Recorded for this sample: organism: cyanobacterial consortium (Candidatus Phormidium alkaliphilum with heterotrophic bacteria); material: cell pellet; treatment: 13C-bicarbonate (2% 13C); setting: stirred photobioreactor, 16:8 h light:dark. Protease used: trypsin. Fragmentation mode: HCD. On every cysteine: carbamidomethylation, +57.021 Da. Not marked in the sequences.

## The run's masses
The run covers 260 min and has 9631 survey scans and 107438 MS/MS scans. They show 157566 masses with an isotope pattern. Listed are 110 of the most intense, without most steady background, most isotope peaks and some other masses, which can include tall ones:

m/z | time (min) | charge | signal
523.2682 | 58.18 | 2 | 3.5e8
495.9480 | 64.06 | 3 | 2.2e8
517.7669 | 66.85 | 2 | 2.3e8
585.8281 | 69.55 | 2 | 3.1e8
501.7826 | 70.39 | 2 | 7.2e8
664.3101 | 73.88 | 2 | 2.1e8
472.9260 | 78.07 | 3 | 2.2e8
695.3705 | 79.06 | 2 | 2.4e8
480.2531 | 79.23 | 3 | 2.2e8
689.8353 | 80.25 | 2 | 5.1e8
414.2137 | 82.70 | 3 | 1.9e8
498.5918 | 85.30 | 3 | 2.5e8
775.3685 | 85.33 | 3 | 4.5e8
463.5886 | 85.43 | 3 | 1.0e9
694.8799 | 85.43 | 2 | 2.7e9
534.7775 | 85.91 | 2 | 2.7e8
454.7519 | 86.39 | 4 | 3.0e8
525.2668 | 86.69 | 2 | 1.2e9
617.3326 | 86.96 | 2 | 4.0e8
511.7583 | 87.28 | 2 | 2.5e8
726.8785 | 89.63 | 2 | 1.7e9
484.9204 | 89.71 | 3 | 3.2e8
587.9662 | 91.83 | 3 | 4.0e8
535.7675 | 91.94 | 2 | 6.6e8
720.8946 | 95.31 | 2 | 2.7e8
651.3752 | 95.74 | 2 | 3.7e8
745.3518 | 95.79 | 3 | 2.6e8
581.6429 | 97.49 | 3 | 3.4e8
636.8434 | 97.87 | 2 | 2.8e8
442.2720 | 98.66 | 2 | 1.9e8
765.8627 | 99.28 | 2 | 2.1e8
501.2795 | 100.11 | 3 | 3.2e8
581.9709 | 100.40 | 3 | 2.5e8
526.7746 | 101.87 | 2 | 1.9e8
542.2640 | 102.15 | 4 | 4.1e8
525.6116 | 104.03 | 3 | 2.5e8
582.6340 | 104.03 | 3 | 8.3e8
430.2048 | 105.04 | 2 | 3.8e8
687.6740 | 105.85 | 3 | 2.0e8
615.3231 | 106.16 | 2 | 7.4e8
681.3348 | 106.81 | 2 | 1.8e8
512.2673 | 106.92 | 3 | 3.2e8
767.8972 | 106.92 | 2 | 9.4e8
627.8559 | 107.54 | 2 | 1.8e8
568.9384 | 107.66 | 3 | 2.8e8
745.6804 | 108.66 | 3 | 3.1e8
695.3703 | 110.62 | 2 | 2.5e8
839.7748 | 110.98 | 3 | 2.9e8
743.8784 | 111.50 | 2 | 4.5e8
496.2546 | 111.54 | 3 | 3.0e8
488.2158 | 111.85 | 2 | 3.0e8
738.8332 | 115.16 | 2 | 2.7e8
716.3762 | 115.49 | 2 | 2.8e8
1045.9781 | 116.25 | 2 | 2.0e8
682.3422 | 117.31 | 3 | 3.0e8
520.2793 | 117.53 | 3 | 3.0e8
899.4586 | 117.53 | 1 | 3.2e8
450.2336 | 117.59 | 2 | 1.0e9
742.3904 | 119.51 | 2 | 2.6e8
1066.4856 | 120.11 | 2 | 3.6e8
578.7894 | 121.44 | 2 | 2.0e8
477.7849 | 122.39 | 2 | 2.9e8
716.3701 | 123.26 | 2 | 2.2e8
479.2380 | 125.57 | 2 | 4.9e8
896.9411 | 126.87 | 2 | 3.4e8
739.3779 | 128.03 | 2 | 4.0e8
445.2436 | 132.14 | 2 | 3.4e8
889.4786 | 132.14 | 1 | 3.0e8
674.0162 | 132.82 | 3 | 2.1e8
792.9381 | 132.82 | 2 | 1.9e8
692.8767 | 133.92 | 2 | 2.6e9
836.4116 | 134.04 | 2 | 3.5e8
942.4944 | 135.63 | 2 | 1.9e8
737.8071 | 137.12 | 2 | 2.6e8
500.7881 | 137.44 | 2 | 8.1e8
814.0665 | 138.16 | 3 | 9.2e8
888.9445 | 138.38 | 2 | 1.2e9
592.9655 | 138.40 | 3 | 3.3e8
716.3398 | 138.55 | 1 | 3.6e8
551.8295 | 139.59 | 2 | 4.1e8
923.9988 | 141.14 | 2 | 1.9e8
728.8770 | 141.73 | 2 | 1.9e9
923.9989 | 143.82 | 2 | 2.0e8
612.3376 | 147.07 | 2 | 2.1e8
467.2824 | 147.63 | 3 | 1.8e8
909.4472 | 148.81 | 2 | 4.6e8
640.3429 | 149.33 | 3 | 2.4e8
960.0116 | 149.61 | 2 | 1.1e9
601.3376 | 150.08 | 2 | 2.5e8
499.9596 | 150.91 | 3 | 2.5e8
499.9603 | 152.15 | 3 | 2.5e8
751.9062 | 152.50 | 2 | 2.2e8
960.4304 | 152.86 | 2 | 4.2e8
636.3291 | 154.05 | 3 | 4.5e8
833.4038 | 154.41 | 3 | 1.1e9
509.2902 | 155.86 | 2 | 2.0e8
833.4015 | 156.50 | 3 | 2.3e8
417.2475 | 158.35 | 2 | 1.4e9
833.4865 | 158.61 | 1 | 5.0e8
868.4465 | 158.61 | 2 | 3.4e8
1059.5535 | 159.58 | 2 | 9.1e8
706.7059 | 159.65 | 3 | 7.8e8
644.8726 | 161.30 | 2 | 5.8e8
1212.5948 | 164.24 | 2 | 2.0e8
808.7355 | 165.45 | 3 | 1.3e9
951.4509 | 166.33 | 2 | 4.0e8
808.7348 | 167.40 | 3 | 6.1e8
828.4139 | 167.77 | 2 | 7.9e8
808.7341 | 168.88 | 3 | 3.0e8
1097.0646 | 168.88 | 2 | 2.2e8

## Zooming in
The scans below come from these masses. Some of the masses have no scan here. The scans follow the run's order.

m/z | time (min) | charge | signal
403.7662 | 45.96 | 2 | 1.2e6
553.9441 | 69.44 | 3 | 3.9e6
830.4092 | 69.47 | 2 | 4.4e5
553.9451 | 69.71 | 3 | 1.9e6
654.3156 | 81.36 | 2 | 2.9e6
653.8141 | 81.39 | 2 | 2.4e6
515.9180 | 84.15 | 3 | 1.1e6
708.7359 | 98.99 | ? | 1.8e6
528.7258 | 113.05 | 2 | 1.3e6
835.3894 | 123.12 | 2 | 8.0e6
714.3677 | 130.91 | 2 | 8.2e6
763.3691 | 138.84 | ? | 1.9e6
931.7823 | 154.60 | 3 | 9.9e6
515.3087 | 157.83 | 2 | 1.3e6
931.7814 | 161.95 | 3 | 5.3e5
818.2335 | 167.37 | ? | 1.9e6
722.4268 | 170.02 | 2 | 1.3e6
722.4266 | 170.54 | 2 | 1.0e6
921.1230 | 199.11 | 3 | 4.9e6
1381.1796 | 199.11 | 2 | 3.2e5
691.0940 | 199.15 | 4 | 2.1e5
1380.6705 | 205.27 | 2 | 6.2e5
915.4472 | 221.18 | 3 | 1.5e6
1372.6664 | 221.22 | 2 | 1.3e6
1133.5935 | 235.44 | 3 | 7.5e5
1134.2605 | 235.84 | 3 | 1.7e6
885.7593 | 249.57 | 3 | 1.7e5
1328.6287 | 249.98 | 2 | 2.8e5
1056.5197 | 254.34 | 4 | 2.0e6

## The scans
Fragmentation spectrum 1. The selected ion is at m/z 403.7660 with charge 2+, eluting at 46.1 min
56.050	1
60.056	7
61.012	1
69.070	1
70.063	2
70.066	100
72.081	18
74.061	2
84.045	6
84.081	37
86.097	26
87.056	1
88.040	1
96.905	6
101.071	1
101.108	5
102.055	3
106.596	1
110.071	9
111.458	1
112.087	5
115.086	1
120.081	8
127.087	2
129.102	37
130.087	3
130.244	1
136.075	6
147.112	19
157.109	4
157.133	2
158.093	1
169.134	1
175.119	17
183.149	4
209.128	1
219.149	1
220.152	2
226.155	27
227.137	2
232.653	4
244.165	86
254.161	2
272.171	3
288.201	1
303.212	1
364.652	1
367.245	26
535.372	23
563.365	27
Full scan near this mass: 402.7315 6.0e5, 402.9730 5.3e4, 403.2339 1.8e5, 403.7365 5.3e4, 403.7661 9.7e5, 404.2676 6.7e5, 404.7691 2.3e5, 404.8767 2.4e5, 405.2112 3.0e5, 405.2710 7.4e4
Putative peptide: RPIPVPK
Confidence in the match: 95%
Not ruled out: none
Annotation: y1 (147.112), y2 (244.165), b2 (254.161), b3 (367.245), b4++ (232.653), b5 (563.365), y1-H2O (129.102), y1-NH3 (130.087), y2-H2O (226.155), y2-NH3 (227.137), a5 (535.372), imm. P (70.066), imm. V (72.081), imm. K-NH3 (84.081), imm. L/I (86.097), imm. K (101.108), imm. R-NH3 (112.087)

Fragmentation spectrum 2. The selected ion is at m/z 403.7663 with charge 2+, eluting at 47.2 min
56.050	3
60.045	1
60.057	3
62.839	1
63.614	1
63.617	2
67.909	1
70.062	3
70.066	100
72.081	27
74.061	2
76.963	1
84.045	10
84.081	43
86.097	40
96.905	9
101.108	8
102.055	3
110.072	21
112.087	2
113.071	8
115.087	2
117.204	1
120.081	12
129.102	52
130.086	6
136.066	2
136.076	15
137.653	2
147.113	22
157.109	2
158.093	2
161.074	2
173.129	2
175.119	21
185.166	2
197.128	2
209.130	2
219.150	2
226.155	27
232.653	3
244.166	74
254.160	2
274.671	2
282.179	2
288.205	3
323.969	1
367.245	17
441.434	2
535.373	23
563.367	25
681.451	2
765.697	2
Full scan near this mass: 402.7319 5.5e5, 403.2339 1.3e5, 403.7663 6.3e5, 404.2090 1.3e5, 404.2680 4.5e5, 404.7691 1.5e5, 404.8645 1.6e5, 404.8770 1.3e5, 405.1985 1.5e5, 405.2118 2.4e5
The same precursor as scan 1. The peaks in common include that scan's b2, b3, b4++, b5, y1 and y2.
Putative peptide: RPIPVPK
Confidence in the match: 95%
Not ruled out: none
Annotation: y1 (147.113), y2 (244.166), b2 (254.160), b3 (367.245), b4++ (232.653), b5 (563.367), y1-H2O (129.102), y1-NH3 (130.086), y2-H2O (226.155), a5 (535.373), int. PV (197.128), imm. P (70.066), imm. V (72.081), imm. K-NH3 (84.081), imm. L/I (86.097), imm. K (101.108), imm. R-NH3 (112.087)

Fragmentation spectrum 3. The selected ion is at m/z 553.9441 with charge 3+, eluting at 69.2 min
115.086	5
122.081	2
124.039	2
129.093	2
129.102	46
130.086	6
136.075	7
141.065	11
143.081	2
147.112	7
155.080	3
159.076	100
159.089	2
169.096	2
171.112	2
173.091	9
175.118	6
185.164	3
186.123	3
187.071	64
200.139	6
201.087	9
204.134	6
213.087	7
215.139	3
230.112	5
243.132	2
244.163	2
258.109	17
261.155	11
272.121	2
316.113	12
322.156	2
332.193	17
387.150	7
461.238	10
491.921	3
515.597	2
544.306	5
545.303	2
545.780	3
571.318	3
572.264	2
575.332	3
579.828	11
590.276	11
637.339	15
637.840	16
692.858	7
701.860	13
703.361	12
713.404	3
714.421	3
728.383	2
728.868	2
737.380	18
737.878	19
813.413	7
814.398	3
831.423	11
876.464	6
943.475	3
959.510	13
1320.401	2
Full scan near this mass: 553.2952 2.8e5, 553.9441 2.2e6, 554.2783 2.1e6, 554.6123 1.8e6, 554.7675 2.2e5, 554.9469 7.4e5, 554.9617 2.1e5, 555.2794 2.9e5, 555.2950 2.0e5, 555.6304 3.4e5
Putative peptide: DAAEDAKKQIEEAGGK
Confidence in the match: 99%
Not ruled out: none
Annotation: y1 (147.112), y2 (204.134), y3 (261.155), y4 (332.193), y5 (461.238), y6 (590.276), y7 (703.361), y8 (831.423), y9 (959.510), y10++ (544.306), y11++ (579.828), y12++ (637.339), y13++ (701.860), y14++ (737.380), y14+++ (491.921), b2 (187.071), b3 (258.109), b4 (387.150), y1-H2O (129.102), y1-NH3 (130.086), y2-H2O (186.123), y6-H2O (572.264), y8-H2O (813.413), y8-NH3 (814.398), y11-NH3++ (571.318), y13-H2O++ (692.858), y14-NH3++ (728.868), a2 (159.076), a3 (230.112), int. AA-CO (115.086), int. AA (143.081), int. AE-CO (173.091), int. AK (200.139), int. AE (201.087), int. IE-CO (215.139), int. IE (243.132), int. AED (316.113), y12++ iso1 (637.840), y14++ iso1 (737.878)

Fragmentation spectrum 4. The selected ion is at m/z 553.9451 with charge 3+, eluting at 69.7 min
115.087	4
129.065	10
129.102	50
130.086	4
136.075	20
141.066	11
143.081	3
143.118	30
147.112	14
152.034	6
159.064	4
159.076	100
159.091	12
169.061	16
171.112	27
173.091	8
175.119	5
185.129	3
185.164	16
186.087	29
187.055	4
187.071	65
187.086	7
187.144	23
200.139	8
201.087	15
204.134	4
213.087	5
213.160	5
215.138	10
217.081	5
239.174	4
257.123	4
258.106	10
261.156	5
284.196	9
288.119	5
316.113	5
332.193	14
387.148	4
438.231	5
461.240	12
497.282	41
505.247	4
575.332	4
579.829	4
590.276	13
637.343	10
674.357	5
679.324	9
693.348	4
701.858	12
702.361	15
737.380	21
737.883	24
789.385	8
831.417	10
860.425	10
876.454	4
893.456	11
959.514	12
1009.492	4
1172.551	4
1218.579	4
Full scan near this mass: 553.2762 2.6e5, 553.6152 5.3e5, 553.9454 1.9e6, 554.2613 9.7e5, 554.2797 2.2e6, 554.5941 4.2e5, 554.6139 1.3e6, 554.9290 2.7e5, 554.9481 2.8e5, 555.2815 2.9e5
The same precursor as scan 3. The peaks in common include scan 3's y5, y6, y8, y9, y11++, y12++, y13++ and y14++.
Putative peptide: DAAEDAKKQIEEAGGK
Confidence in the match: 99%
Not ruled out: none
Annotation: y1 (147.112), y2 (204.134), y3 (261.156), y4 (332.193), y5 (461.240), y6 (590.276), y8 (831.417), y9 (959.514), y11++ (579.829), y12++ (637.343), y13++ (701.858), y14++ (737.380), b2 (187.071), b3 (258.106), b4 (387.148), y1-H2O (129.102), y1-NH3 (130.086), y13-NH3++ (693.348), b2-H2O (169.061), a2 (159.076), int. AA-CO (115.087), int. AG (129.065), int. AA (143.081), int. AE-CO (173.091), int. AGG (186.087), int. AK (200.139), int. AE (201.087), int. AED (316.113), y13++ iso1 (702.361), y14++ iso1 (737.883)

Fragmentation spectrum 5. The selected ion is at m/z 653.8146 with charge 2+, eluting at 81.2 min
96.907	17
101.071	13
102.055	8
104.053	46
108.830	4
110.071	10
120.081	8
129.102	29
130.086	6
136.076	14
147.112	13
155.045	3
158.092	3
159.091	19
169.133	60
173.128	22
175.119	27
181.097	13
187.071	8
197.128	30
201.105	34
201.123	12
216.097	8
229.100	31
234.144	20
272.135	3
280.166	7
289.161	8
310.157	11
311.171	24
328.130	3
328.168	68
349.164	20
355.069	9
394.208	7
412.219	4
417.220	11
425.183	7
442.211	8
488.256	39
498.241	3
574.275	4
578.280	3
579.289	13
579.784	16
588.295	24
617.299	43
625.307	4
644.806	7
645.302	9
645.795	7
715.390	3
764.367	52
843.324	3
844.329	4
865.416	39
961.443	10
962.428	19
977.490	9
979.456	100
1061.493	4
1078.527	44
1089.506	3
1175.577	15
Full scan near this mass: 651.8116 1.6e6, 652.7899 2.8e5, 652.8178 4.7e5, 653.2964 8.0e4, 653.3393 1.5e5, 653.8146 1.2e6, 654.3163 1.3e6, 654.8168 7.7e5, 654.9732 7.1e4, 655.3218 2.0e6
Putative peptide: MPVNTFEAQNR
Confidence in the match: 99%
Not ruled out: none
Annotation: y1 (175.119), y2 (289.161), y3 (417.220), y4 (488.256), y5 (617.299), y6 (764.367), y7 (865.416), y8 (979.456), y9 (1078.527), y10 (1175.577), y10++ (588.295), b2 (229.100), b3 (328.168), b4 (442.211), y1-NH3 (158.092), y2-NH3 (272.135), y8-H2O (961.443), y8-NH3 (962.428), y9-NH3 (1061.493), y10-H2O++ (579.289), y10-NH3++ (579.784), b3-H2O (310.157), b4-NH3 (425.183), a2 (201.105), parent-H2O++ (644.806), parent-NH3++ (645.302), int. PV-CO (169.133), int. PV (197.128), int. NT (216.097), int. PVN (311.171), int. PVNT (412.219), imm. Q (101.071), imm. E (102.055), imm. M (104.053), imm. F (120.081)

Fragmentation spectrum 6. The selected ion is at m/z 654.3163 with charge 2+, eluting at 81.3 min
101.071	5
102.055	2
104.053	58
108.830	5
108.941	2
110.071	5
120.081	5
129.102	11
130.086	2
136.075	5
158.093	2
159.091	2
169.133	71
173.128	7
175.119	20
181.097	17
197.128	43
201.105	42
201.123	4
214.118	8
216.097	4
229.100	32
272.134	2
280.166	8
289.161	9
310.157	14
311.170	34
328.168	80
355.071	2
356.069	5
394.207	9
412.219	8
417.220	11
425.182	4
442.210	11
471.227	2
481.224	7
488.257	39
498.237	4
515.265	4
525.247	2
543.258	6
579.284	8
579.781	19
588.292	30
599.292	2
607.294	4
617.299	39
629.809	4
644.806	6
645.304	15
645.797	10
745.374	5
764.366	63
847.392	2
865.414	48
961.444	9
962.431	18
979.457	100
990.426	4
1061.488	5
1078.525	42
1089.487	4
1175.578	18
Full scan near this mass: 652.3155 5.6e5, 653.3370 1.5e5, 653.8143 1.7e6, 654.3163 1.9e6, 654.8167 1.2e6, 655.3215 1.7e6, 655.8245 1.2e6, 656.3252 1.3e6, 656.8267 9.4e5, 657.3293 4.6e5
Putative peptide: MPVNTFEAQNR isolated at M+1
Confidence in the match: 99%
Not ruled out: none
Annotation: y1 (175.119), y2 (289.161), y3 (417.220), y4 (488.257), y5 (617.299), y6 (764.366), y7 (865.414), y8 (979.457), y9 (1078.525), y10 (1175.578), y10++ (588.292), b2 (229.100), b3 (328.168), b4 (442.210), b5 (543.258), y1-NH3 (158.093), y2-NH3 (272.134), y4-NH3 (471.227), y5-H2O (599.292), y8-H2O (961.444), y8-NH3 (962.431), y8-H2O++ (481.224), y10-H2O++ (579.284), y10-NH3++ (579.781), b3-H2O (310.157), b4-NH3 (425.182), b5-H2O (525.247), a2 (201.105), a5 (515.265), parent-H2O++ (644.806), parent-NH3++ (645.304), int. PV-CO (169.133), int. PV (197.128), int. VN (214.118), int. NT (216.097), int. PVN (311.170), int. PVNT (412.219), imm. Q (101.071), imm. E (102.055), imm. M (104.053), imm. F (120.081)

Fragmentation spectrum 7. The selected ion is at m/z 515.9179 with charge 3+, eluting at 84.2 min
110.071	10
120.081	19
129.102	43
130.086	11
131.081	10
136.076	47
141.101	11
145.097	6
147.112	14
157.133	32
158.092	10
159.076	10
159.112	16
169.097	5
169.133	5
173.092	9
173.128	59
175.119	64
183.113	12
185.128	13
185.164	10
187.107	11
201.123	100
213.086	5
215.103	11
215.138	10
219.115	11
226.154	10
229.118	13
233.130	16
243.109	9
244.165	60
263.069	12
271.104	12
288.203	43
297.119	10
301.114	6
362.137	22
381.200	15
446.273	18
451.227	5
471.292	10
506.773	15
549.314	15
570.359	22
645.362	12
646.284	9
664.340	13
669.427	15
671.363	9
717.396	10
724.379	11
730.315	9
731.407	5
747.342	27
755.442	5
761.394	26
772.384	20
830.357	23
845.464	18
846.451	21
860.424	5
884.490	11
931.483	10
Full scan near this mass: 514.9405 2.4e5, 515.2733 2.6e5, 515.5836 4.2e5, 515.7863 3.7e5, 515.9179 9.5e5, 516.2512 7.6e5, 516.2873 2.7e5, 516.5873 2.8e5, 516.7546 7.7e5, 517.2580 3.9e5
Putative peptide: GTTVYYITNNNER isolated at M+1
Confidence in the match: 75%
Not ruled out: none
Annotation: y1 (175.119), y5 (646.284), y6 (747.342), y7 (860.424), b2 (159.076), y1-NH3 (158.092), y6-NH3 (730.315), a2 (131.081), imm. Y (136.076)

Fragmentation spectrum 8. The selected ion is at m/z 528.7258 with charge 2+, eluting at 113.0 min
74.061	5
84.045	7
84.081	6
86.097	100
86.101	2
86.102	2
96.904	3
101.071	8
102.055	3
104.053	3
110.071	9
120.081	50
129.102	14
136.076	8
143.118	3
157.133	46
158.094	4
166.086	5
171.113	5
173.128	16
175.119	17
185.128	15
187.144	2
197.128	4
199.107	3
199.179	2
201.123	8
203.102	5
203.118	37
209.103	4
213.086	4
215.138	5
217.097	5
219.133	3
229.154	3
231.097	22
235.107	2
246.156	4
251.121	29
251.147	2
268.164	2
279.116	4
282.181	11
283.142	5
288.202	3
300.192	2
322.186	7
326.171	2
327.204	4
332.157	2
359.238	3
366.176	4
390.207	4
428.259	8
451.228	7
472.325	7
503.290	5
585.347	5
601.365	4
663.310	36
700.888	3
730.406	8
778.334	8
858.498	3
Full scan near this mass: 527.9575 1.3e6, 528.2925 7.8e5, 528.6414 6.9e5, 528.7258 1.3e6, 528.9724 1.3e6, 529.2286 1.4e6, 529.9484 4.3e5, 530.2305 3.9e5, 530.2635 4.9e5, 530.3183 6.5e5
Putative peptide: FMDPDEFR
Confidence in the match: 99%
Not ruled out: none
Annotation: y1 (175.119), y2 (322.186), y3 (451.228), y5 (663.310), y5++ (332.157), y6 (778.334), b2 (279.116), y1-NH3 (158.094), a2 (251.121), imm. E-H2O (84.045), imm. E (102.055), imm. M (104.053), imm. F (120.081)
Further peaks fit a co-eluting peptide: ALTELPTKEELIAR/3 at m/z 528.64, with b2 (185.128), y2 (246.156), y3 (359.238), y4 (472.325), y5 (601.365), y6 (730.406), y7 (858.498)

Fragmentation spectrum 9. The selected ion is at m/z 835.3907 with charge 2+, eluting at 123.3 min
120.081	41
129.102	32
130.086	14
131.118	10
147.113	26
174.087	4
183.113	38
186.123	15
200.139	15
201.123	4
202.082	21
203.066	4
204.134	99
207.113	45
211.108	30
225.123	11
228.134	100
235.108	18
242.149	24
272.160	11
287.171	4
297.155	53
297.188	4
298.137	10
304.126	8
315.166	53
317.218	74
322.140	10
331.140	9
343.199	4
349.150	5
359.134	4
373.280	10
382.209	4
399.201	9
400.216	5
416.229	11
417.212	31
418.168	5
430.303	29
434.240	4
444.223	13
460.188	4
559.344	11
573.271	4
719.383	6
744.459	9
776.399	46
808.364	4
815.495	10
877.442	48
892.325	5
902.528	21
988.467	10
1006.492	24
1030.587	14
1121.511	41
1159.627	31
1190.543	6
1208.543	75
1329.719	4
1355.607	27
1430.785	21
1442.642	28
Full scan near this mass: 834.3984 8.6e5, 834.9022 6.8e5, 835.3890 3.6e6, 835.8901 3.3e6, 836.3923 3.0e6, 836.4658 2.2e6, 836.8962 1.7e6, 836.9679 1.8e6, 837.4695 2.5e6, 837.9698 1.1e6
Putative peptide: LNSFSDETGCEILGK
Confidence in the match: 99%
Not ruled out: none
Annotation: y1 (147.113), y2 (204.134), y3 (317.218), y4 (430.303), y5 (559.344), y7 (776.399), y8 (877.442), y9 (1006.492), y10 (1121.511), y11 (1208.543), y12 (1355.607), y13 (1442.642), b2 (228.134), b3 (315.166), y1-H2O (129.102), y1-NH3 (130.086), y2-H2O (186.123), y9-H2O (988.467), y11-H2O (1190.543), b2-NH3 (211.108), b3-H2O (297.155), b3-NH3 (298.137), b4-H2O (444.223), a2 (200.139), a3 (287.171), int. NS-CO (174.087), int. NS (202.082), int. SD (203.066), int. SF-CO (207.113), int. SF (235.108), int. SFS-H2O (304.126), int. SFS (322.140), int. NSF-H2O (331.140), int. NSF (349.150), int. GCEI (460.188), imm. F (120.081)

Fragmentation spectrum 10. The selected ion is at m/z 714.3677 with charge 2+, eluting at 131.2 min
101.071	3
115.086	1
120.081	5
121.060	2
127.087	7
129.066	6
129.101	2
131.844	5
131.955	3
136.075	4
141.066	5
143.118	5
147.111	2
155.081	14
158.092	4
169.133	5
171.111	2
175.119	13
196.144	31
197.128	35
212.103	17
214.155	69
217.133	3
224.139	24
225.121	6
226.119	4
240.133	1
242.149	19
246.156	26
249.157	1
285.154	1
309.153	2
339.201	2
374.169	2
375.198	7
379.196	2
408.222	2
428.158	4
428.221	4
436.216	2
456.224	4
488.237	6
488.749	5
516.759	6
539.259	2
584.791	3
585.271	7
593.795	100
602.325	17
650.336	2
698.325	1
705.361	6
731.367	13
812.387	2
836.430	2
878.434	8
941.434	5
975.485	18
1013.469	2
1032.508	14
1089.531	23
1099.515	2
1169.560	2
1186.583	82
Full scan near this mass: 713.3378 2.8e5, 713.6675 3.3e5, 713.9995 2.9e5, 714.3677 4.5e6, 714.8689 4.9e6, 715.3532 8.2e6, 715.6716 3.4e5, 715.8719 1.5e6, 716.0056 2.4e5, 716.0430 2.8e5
Putative peptide: QLPGGPFENLEAR
Confidence in the match: 99%
Not ruled out: none
Annotation: y1 (175.119), y2 (246.156), y3 (375.198), y5 (602.325), y6 (731.367), y7 (878.434), y8 (975.485), y9 (1032.508), y9++ (516.759), y10 (1089.531), y11 (1186.583), y11++ (593.795), y12++ (650.336), b2 (242.149), b3 (339.201), y1-NH3 (158.092), y11-NH3 (1169.560), y11-H2O++ (584.791), b2-H2O (224.139), b2-NH3 (225.121), b4-NH3 (379.196), b5-NH3 (436.216), a1 (101.071), a2 (214.155), parent-H2O++ (705.361), int. PG-CO (127.087), int. PG (155.081), int. PGG (212.103), int. PGGP (309.153), int. PFE (374.169), int. PGGPF (456.224), imm. F (120.081)

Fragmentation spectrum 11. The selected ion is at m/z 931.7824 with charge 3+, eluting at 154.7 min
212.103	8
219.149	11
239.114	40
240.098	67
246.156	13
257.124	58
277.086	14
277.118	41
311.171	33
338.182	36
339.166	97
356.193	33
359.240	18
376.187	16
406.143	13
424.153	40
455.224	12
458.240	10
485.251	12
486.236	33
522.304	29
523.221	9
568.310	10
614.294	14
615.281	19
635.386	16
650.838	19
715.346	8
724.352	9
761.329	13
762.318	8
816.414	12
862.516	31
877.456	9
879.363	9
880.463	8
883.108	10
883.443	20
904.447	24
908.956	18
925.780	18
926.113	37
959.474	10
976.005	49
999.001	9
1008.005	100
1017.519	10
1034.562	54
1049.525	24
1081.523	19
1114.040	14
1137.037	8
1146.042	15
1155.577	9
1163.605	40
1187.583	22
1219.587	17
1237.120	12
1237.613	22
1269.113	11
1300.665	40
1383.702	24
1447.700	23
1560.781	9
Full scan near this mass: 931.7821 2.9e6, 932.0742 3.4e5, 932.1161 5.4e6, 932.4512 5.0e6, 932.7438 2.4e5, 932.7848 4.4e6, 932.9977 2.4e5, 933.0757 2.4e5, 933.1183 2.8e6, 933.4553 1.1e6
Putative peptide: QQVFEM[Oxidation]PTGGAAIM[Oxidation]HEGDNLLYLAR
Confidence in the match: 99%
Not ruled out: none
Annotation: y2 (246.156), y3 (359.240), y4 (522.304), y5 (635.386), y7 (862.516), y9 (1034.562), y10 (1163.605), y11 (1300.665), y11++ (650.838), y12 (1447.700), y12++ (724.352), y13 (1560.781), y14++ (816.414), y17++ (908.956), y18++ (959.474), y19++ (1008.005), y20++ (1081.523), y21++ (1146.042), y22++ (1219.587), y23++ (1269.113), b2 (257.124), b3 (356.193), y12-CH4SO (1383.702), y12-H2O++ (715.346), y19-CH4SO++ (976.005), y19-H2O++ (999.001), y20-CH4SO++ (1049.525), y21-CH4SO++ (1114.040), y21-H2O++ (1137.037), y22-CH4SO++ (1187.583), y23-CH4SO++ (1237.120), b2-H2O (239.114), b2-NH3 (240.098), b3-H2O (338.182), b3-NH3 (339.166), b4-H2O (485.251), b4-NH3 (486.236), b5-H2O (614.294), b5-NH3 (615.281), b6-H2O (761.329), b6-NH3 (762.318), parent-H2O+++ (925.780), parent-NH3+++ (926.113), int. EM[Oxidation] (277.086), int. FE (277.118), int. VFE (376.187), int. FEM[Oxidation]-H2O (406.143), int. FEM[Oxidation] (424.153), int. PTGGAA (455.224), int. VFEM[Oxidation] (523.221), y23-CH4SO++ iso1 (1237.613)

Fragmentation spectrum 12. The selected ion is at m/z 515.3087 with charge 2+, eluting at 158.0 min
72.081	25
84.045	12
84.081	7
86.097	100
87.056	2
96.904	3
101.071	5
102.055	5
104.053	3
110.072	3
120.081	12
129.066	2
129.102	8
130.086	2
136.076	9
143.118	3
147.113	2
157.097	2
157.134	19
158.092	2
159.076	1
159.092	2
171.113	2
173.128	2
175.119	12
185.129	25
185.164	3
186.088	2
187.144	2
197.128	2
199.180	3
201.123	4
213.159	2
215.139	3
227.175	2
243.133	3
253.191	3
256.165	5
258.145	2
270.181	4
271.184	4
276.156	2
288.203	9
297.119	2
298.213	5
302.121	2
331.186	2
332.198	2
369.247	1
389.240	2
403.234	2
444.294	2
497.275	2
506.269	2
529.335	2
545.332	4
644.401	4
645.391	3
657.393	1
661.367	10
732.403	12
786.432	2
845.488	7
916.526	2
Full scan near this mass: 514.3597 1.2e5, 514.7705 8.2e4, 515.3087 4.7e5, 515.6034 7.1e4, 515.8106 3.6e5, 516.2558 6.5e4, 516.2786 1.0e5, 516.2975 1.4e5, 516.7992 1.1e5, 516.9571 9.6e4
Putative peptide: IALAFPELR
Confidence in the match: 99%
Not ruled out: none
Annotation: y1 (175.119), y2 (288.203), y5 (661.367), y5++ (331.186), y6 (732.403), y7 (845.488), y8 (916.526), b2 (185.129), b3 (298.213), b4 (369.247), y1-NH3 (158.092), y4-NH3 (497.275), a2 (157.134), int. EL-CO (215.139), int. EL (243.133), int. ALA (256.165), int. LAF (332.198), int. ALAF (403.234), imm. E-H2O (84.045), imm. L/I (86.097), imm. E (102.055), imm. F (120.081)

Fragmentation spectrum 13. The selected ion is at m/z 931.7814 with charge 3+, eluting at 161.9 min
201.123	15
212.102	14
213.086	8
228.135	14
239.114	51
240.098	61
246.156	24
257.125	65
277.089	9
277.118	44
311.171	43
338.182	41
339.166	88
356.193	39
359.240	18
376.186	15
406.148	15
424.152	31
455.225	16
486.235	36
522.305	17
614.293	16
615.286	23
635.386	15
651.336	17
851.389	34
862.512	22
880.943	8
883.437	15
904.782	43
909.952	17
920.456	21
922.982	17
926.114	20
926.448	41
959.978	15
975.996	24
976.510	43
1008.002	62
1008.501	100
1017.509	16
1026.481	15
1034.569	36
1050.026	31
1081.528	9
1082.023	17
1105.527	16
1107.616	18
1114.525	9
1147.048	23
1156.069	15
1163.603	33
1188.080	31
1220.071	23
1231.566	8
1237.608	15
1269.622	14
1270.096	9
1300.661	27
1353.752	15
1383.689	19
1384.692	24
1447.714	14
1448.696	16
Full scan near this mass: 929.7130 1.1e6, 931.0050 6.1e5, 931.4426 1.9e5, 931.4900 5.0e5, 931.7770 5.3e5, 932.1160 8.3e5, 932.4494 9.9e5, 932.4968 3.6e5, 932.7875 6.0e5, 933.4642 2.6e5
Same precursor as scan 11, but 7 min later. The peaks in common include that scan's y5, y7, y9, y10, y11, y12, y19++ and y20++.
Putative peptide: QQVFEM[Oxidation]PTGGAAIM[Oxidation]HEGDNLLYLAR
Confidence in the match: 99%
Not ruled out: none
Annotation: y2 (246.156), y3 (359.240), y4 (522.305), y5 (635.386), y7 (862.512), y9 (1034.569), y10 (1163.603), y11 (1300.661), y12 (1447.714), y19++ (1008.002), y20++ (1081.528), b2 (257.125), b3 (356.193), b2-H2O (239.114), b2-NH3 (240.098), b3-H2O (338.182), b3-NH3 (339.166), b4-NH3 (486.235), b5-H2O (614.293), parent-NH3+++ (926.114), int. QV (228.135), int. FE (277.118), int. VFE (376.186), int. FEM[Oxidation] (424.152), int. PTGGAA (455.225), parent-NH3+++ iso1 (926.448), y19++ iso1 (1008.501), y20++ iso1 (1082.023)

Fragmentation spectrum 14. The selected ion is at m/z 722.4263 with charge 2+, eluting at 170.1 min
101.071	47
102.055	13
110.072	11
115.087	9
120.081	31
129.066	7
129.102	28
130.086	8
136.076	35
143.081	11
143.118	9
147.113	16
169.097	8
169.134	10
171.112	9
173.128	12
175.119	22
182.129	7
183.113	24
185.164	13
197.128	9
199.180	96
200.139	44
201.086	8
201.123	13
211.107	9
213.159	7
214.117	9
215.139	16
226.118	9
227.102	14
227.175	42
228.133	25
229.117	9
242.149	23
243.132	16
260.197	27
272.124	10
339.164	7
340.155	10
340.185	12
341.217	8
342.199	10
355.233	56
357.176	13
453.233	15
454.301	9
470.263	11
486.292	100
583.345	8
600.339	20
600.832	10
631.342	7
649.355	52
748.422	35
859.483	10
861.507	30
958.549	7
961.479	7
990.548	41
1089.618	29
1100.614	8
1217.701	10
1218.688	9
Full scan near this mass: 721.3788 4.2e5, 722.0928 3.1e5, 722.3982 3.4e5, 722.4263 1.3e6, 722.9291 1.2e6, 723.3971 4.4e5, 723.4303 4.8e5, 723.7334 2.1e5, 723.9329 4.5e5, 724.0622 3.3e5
Putative peptide: LIQVEIVYPELK
Confidence in the match: 99%
Not ruled out: none
Annotation: y1 (147.113), y2 (260.197), y4 (486.292), y5 (649.355), y6 (748.422), y7 (861.507), y8 (990.548), y9 (1089.618), b2 (227.175), b3 (355.233), b4 (454.301), b5 (583.345), y1-H2O (129.102), y1-NH3 (130.086), y5-H2O (631.342), y10-H2O++ (600.339), y10-NH3++ (600.832), a2 (199.180), int. IV-CO (185.164), int. QV-CO (200.139), int. VE-CO (201.123), int. VE-H2O (211.107), int. IV (213.159), int. EI-CO (215.139), int. PE (227.102), int. QV (228.133), int. VE (229.117), int. IQ (242.149), int. EI (243.132), int. QVE-H2O (339.164), int. PEL (340.185), int. IQV (341.217), int. QVE (357.176), int. IQVE (470.263), imm. Q (101.071), imm. E (102.055), imm. Y (136.076)

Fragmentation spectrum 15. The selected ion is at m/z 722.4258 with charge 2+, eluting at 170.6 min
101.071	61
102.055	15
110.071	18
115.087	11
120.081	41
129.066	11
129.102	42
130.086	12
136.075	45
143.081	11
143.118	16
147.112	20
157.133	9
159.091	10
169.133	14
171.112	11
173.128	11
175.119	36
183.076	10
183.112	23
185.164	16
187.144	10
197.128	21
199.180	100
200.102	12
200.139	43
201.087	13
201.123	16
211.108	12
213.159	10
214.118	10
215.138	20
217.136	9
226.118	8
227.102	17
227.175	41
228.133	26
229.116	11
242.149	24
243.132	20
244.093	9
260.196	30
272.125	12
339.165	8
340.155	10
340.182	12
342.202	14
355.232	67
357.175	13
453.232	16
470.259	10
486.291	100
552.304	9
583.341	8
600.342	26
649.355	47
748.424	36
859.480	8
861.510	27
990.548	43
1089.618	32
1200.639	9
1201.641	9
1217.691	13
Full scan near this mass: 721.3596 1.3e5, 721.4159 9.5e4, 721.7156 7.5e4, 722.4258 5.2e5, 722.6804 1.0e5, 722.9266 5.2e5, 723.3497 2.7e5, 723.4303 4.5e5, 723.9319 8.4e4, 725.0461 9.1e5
Same precursor as scan 14. Recurring here: that scan's y1, y2, y4, y5, y6, y7, y8 and y9.
Putative peptide: LIQVEIVYPELK
Confidence in the match: 99%
Not ruled out: none
Annotation: y1 (147.112), y2 (260.196), y4 (486.291), y5 (649.355), y6 (748.424), y7 (861.510), y8 (990.548), y9 (1089.618), b2 (227.175), b3 (355.232), b5 (583.341), y1-H2O (129.102), y1-NH3 (130.086), y10-NH3 (1200.639), y10-H2O++ (600.342), a2 (199.180), int. IV-CO (185.164), int. QV-CO (200.139), int. VE-CO (201.123), int. VE-H2O (211.108), int. IV (213.159), int. EI-CO (215.138), int. PE (227.102), int. QV (228.133), int. VE (229.116), int. IQ (242.149), int. EI (243.132), int. QVE-H2O (339.165), int. VEI (342.202), int. QVE (357.175), int. IQVE (470.259), imm. Q (101.071), imm. E (102.055), imm. Y (136.075), y10-NH3 iso1 (1201.641)

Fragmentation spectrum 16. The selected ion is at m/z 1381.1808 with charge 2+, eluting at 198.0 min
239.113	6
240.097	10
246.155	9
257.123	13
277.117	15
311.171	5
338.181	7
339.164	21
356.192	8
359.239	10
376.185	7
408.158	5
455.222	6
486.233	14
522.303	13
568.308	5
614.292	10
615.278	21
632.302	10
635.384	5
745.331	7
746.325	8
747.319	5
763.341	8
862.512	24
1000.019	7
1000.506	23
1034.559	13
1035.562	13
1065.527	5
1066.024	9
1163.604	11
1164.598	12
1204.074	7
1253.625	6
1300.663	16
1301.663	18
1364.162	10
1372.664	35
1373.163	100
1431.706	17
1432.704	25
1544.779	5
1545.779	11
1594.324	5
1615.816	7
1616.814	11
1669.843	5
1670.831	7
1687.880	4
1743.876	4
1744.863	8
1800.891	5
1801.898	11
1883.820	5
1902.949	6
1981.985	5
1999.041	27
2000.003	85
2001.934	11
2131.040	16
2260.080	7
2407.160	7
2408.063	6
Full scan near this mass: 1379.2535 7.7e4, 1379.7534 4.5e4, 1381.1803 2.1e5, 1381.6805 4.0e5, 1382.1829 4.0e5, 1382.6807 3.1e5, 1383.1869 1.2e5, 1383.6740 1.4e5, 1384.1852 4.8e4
Against scan 13, this peptide measures about 31.98 Da lighter. Shared peaks include that scan's y2, y3, y4, y5, y7, y9, y10 and y11. Shifted by that mass, divided by the ion's charge: that scan's y20++ to 1065.527.
Putative peptide: QQVFEMPTGGAAIMHEGDNLLYLAR
Confidence in the match: 99%
Not ruled out: none
Annotation: y2 (246.155), y3 (359.239), y4 (522.303), y5 (635.384), y7 (862.512), y9 (1034.559), y10 (1163.604), y11 (1300.663), y12 (1431.706), y13 (1544.779), y14 (1615.816), y16 (1743.876), y17 (1800.891), y20++ (1065.527), b2 (257.123), b3 (356.192), b5 (632.302), b6 (763.341), y15-NH3 (1669.843), y19-NH3 (1981.985), b2-H2O (239.113), b2-NH3 (240.097), b3-H2O (338.181), b3-NH3 (339.164), b4-NH3 (486.233), b5-H2O (614.292), b5-NH3 (615.278), b6-H2O (745.331), b6-NH3 (746.325), parent-NH3++ (1372.664), int. FE (277.117), int. VFE (376.185), int. FEM (408.158), int. PTGGAA (455.222), y9 iso1 (1035.562), y20++ iso1 (1066.024), y10 iso1 (1164.598), y11 iso1 (1301.663), parent-NH3++ iso1 (1373.163), y12 iso1 (1432.704), y14 iso1 (1616.814)

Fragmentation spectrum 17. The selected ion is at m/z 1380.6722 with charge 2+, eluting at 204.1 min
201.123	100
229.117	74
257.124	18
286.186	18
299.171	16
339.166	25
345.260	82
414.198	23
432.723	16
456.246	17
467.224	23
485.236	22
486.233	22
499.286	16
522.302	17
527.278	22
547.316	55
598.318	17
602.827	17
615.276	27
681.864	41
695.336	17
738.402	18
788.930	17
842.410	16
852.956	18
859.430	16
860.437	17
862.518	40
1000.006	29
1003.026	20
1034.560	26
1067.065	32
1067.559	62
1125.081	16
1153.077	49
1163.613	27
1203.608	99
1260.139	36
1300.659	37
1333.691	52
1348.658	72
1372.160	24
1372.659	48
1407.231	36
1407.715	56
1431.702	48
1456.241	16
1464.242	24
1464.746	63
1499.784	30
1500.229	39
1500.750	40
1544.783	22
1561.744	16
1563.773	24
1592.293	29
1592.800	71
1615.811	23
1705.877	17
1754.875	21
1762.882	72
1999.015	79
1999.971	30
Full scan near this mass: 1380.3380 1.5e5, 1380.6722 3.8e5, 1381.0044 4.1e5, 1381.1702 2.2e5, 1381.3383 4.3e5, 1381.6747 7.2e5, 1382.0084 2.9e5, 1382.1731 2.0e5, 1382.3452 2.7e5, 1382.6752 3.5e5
Compared with scan 13, this peptide measures about 32.99 Da lighter. Recurring here: scan 13's y4, y7, y9, y10 and y11.
Putative peptide: [Gln->pyro-Glu]-QQVFEM[Oxidation]PTGGAAIMHEGDNLLYLAR
Confidence in the match: 90%
Not ruled out: none
Annotation: y4 (522.302), y7 (862.518), y9 (1034.560), y10 (1163.613), y11 (1300.659), y12 (1431.702), y13 (1544.783), y14 (1615.811), y19 (1999.015), y19++ (1000.006), b3 (339.166), b4 (486.233), b5 (615.276), parent-CH4SO++ (1348.658), parent-NH3++ (1372.160), int. GGAA (257.124), int. DNLL (456.246), parent-NH3++ iso1 (1372.659)

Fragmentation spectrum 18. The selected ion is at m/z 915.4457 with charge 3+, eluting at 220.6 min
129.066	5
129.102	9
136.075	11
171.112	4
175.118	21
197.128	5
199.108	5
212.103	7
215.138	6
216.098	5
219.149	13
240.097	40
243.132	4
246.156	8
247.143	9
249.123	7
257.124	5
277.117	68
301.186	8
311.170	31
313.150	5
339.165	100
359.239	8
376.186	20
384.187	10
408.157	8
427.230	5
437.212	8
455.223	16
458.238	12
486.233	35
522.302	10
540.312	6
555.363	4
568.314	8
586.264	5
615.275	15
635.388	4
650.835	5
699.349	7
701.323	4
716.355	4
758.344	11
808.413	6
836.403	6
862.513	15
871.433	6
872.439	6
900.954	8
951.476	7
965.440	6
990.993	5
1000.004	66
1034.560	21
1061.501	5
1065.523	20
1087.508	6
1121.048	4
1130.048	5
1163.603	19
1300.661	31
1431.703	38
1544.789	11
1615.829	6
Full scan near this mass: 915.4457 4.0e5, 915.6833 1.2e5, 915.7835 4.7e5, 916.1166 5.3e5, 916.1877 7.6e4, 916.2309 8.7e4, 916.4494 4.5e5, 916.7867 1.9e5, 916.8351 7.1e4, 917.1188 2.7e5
Compared with scan 17, this peptide measures about 16.01 Da lighter. Recurring here: scan 17's y7, y9, y10, y11, y12, y13, y14 and y19++.
Putative peptide: [Gln->pyro-Glu]-QQVFEMPTGGAAIMHEGDNLLYLAR
Confidence in the match: 99%
Not ruled out: none
Annotation: y1 (175.118), y2 (246.156), y3 (359.239), y4 (522.302), y5 (635.388), y7 (862.513), y9 (1034.560), y10 (1163.603), y11 (1300.661), y11++ (650.835), y12 (1431.703), y12++ (716.355), y13 (1544.789), y14 (1615.829), y14++ (808.413), y16++ (872.439), y17++ (900.954), y18++ (951.476), y19++ (1000.004), y20++ (1065.523), y21++ (1130.048), b2 (240.097), b3 (339.165), b4 (486.233), b5 (615.275), y19-H2O++ (990.993), y21-H2O++ (1121.048), a2 (212.103), a3 (311.170), a4 (458.238), int. GA (129.066), int. PT-CO (171.112), int. PT (199.108), int. TGG (216.098), int. VF-CO (219.149), int. VF (247.143), int. FE-CO (249.123), int. GGAA (257.124), int. FE (277.117), int. PTGG (313.150), int. VFE (376.186), int. PTGGA (384.187), int. FEM (408.157), int. PTGGAA (455.223), imm. Y (136.075)

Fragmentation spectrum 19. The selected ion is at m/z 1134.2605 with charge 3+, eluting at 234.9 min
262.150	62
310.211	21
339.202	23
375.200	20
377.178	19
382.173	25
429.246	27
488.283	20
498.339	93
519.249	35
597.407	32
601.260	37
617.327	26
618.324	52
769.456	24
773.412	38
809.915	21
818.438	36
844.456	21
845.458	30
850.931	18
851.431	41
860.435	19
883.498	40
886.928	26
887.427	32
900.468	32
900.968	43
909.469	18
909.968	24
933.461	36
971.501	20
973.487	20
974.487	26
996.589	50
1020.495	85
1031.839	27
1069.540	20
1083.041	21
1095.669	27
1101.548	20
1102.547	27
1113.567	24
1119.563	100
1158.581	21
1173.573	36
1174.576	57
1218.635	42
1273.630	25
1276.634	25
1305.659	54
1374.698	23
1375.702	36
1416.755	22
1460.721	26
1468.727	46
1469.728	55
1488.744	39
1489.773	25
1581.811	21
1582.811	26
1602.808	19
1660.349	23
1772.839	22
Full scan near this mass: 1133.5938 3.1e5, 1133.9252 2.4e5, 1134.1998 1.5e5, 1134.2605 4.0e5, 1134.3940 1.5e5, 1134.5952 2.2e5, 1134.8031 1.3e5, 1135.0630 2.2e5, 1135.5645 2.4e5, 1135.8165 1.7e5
Putative peptide: IGPGSLIEN[Deamidated]SHIGENVTVLYSVVSDSIVAADSR isolated at M+1
Confidence in the match: 35%
Not ruled out: IGPGSLIENSHIGENVTVLYSVVSDSIVAADSR isolated at M+2, 35%; IGPGSLIENSHIGEN[Deamidated]VTVLYSVVSDSIVAADSR isolated at M+1, 20%
Either deamidation, or the instrument picked a heavier isotope.
Annotation (first sequence): y2 (262.150), y3 (377.178), y5 (519.249), y6 (618.324), y8 (818.438), y9 (933.461), y10 (1020.495), y11 (1119.563), y12 (1218.635), y13 (1305.659), y14 (1468.727), y15 (1581.811), b13 (1276.634), b16++ (809.915), b17++ (860.435), b18++ (909.968), y11-H2O (1101.548), y11-NH3 (1102.547), b17-H2O++ (851.431), b18-H2O++ (900.968), b21-NH3++ (1083.041), y14 iso1 (1469.728), y15 iso1 (1582.811)

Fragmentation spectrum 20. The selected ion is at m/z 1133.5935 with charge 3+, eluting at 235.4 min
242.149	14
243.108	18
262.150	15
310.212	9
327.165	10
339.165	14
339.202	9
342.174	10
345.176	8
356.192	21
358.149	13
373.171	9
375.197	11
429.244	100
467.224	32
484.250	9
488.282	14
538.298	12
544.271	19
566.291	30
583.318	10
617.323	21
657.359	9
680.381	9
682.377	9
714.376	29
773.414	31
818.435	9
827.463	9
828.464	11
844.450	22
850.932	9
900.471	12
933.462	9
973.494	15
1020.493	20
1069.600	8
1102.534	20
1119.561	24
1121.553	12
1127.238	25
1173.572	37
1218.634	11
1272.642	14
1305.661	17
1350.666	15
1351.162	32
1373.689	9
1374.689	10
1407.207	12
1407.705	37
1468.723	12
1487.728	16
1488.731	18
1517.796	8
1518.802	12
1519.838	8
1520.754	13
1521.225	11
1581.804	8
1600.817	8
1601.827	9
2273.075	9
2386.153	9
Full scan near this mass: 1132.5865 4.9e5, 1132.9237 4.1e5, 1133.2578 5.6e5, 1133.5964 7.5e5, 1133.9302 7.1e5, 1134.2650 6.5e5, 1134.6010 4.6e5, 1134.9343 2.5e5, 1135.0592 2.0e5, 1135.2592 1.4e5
Putative peptide: IGPGSLIENSHIGENVTVLYSVVSDSIVAADSR
Confidence in the match: 90%
Not ruled out: none
Annotation: y2 (262.150), y8 (818.435), y9 (933.462), y10 (1020.493), y11 (1119.561), y13 (1305.661), y14 (1468.723), y15 (1581.804), b12 (1218.634), y7-NH3 (714.376), y11-NH3 (1102.534), b17-H2O++ (850.932), b18-H2O++ (900.471), int. VAA (242.149)

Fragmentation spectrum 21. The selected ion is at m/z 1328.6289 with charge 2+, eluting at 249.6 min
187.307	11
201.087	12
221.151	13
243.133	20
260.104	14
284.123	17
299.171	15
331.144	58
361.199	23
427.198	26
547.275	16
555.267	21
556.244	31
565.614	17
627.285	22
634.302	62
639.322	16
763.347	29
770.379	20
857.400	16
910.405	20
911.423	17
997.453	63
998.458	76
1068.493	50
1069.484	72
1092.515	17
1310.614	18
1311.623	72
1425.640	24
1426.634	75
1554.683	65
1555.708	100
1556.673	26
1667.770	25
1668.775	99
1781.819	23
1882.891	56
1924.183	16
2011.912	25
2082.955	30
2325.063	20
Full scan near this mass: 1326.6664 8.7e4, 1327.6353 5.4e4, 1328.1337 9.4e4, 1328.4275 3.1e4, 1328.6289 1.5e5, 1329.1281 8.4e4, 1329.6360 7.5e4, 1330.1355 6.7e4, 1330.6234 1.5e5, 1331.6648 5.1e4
Putative peptide: QMALEAESLLEEELASFESWWR isolated at M+2
Confidence in the match: 90%
Not ruled out: none
Annotation: y2 (361.199), y3 (547.275), y4 (634.302), y5 (763.347), y6 (910.405), y7 (997.453), y8 (1068.493), y10 (1310.614), b2 (260.104), b3 (331.144), b4-NH3 (427.198), b5-H2O (555.267), b5-NH3 (556.244), b6-NH3 (627.285), y7 iso1 (998.458), y10 iso1 (1311.623)

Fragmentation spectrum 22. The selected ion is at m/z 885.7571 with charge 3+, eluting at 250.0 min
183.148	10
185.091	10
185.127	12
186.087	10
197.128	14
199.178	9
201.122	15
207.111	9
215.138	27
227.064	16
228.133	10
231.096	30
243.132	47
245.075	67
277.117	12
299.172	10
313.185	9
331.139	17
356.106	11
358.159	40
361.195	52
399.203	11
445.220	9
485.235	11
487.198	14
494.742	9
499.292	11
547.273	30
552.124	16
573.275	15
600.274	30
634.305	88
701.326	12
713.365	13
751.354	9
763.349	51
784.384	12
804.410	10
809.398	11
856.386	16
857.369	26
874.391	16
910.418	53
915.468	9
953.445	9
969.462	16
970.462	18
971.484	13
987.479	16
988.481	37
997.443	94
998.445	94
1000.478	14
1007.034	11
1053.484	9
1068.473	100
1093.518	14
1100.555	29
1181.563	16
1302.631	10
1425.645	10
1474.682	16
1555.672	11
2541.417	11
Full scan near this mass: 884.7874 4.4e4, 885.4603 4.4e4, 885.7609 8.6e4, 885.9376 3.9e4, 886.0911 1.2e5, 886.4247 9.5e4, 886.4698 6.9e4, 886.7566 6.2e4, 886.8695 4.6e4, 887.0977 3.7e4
Putative peptide: QMALEAESLLEEELASFESWWR isolated at M+1
Confidence in the match: 90%
Not ruled out: none
Annotation: y2 (361.195), y3 (547.273), y4 (634.305), y5 (763.349), y6 (910.418), y7 (997.443), y8 (1068.473), y9 (1181.563), b3 (331.139), b5 (573.275), y7 iso1 (998.445)

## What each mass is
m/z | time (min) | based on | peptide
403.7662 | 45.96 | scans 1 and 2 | RPIPVPK
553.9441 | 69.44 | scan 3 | DAAEDAKKQIEEAGGK
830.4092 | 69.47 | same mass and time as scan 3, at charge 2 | DAAEDAKKQIEEAGGK
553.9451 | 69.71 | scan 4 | DAAEDAKKQIEEAGGK
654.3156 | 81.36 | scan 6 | MPVNTFEAQNR isolated at M+1
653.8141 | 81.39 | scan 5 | MPVNTFEAQNR
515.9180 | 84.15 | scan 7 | GTTVYYITNNNER isolated at M+1 (uncertain)
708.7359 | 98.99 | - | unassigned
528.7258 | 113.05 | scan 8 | FMDPDEFR
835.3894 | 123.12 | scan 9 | LNSFSDETGCEILGK
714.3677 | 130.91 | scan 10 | QLPGGPFENLEAR
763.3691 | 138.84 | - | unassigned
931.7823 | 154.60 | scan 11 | QQVFEM[Oxidation]PTGGAAIM[Oxidation]HEGDNLLYLAR
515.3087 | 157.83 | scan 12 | IALAFPELR
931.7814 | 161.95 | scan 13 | QQVFEM[Oxidation]PTGGAAIM[Oxidation]HEGDNLLYLAR
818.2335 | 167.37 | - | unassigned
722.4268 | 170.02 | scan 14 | LIQVEIVYPELK
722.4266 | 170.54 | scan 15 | LIQVEIVYPELK
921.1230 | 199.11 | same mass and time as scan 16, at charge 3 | QQVFEMPTGGAAIMHEGDNLLYLAR
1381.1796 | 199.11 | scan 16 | QQVFEMPTGGAAIMHEGDNLLYLAR
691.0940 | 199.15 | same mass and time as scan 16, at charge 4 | QQVFEMPTGGAAIMHEGDNLLYLAR
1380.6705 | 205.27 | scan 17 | [Gln->pyro-Glu]-QQVFEM[Oxidation]PTGGAAIMHEGDNLLYLAR
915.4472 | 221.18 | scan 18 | [Gln->pyro-Glu]-QQVFEMPTGGAAIMHEGDNLLYLAR
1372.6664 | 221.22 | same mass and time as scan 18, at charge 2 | [Gln->pyro-Glu]-QQVFEMPTGGAAIMHEGDNLLYLAR
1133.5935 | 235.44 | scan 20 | IGPGSLIENSHIGENVTVLYSVVSDSIVAADSR
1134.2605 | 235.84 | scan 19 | IGPGSLIEN[Deamidated]SHIGENVTVLYSVVSDSIVAADSR isolated at M+1 (uncertain)
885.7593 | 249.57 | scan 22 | QMALEAESLLEEELASFESWWR isolated at M+1
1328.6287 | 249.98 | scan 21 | QMALEAESLLEEELASFESWWR isolated at M+2
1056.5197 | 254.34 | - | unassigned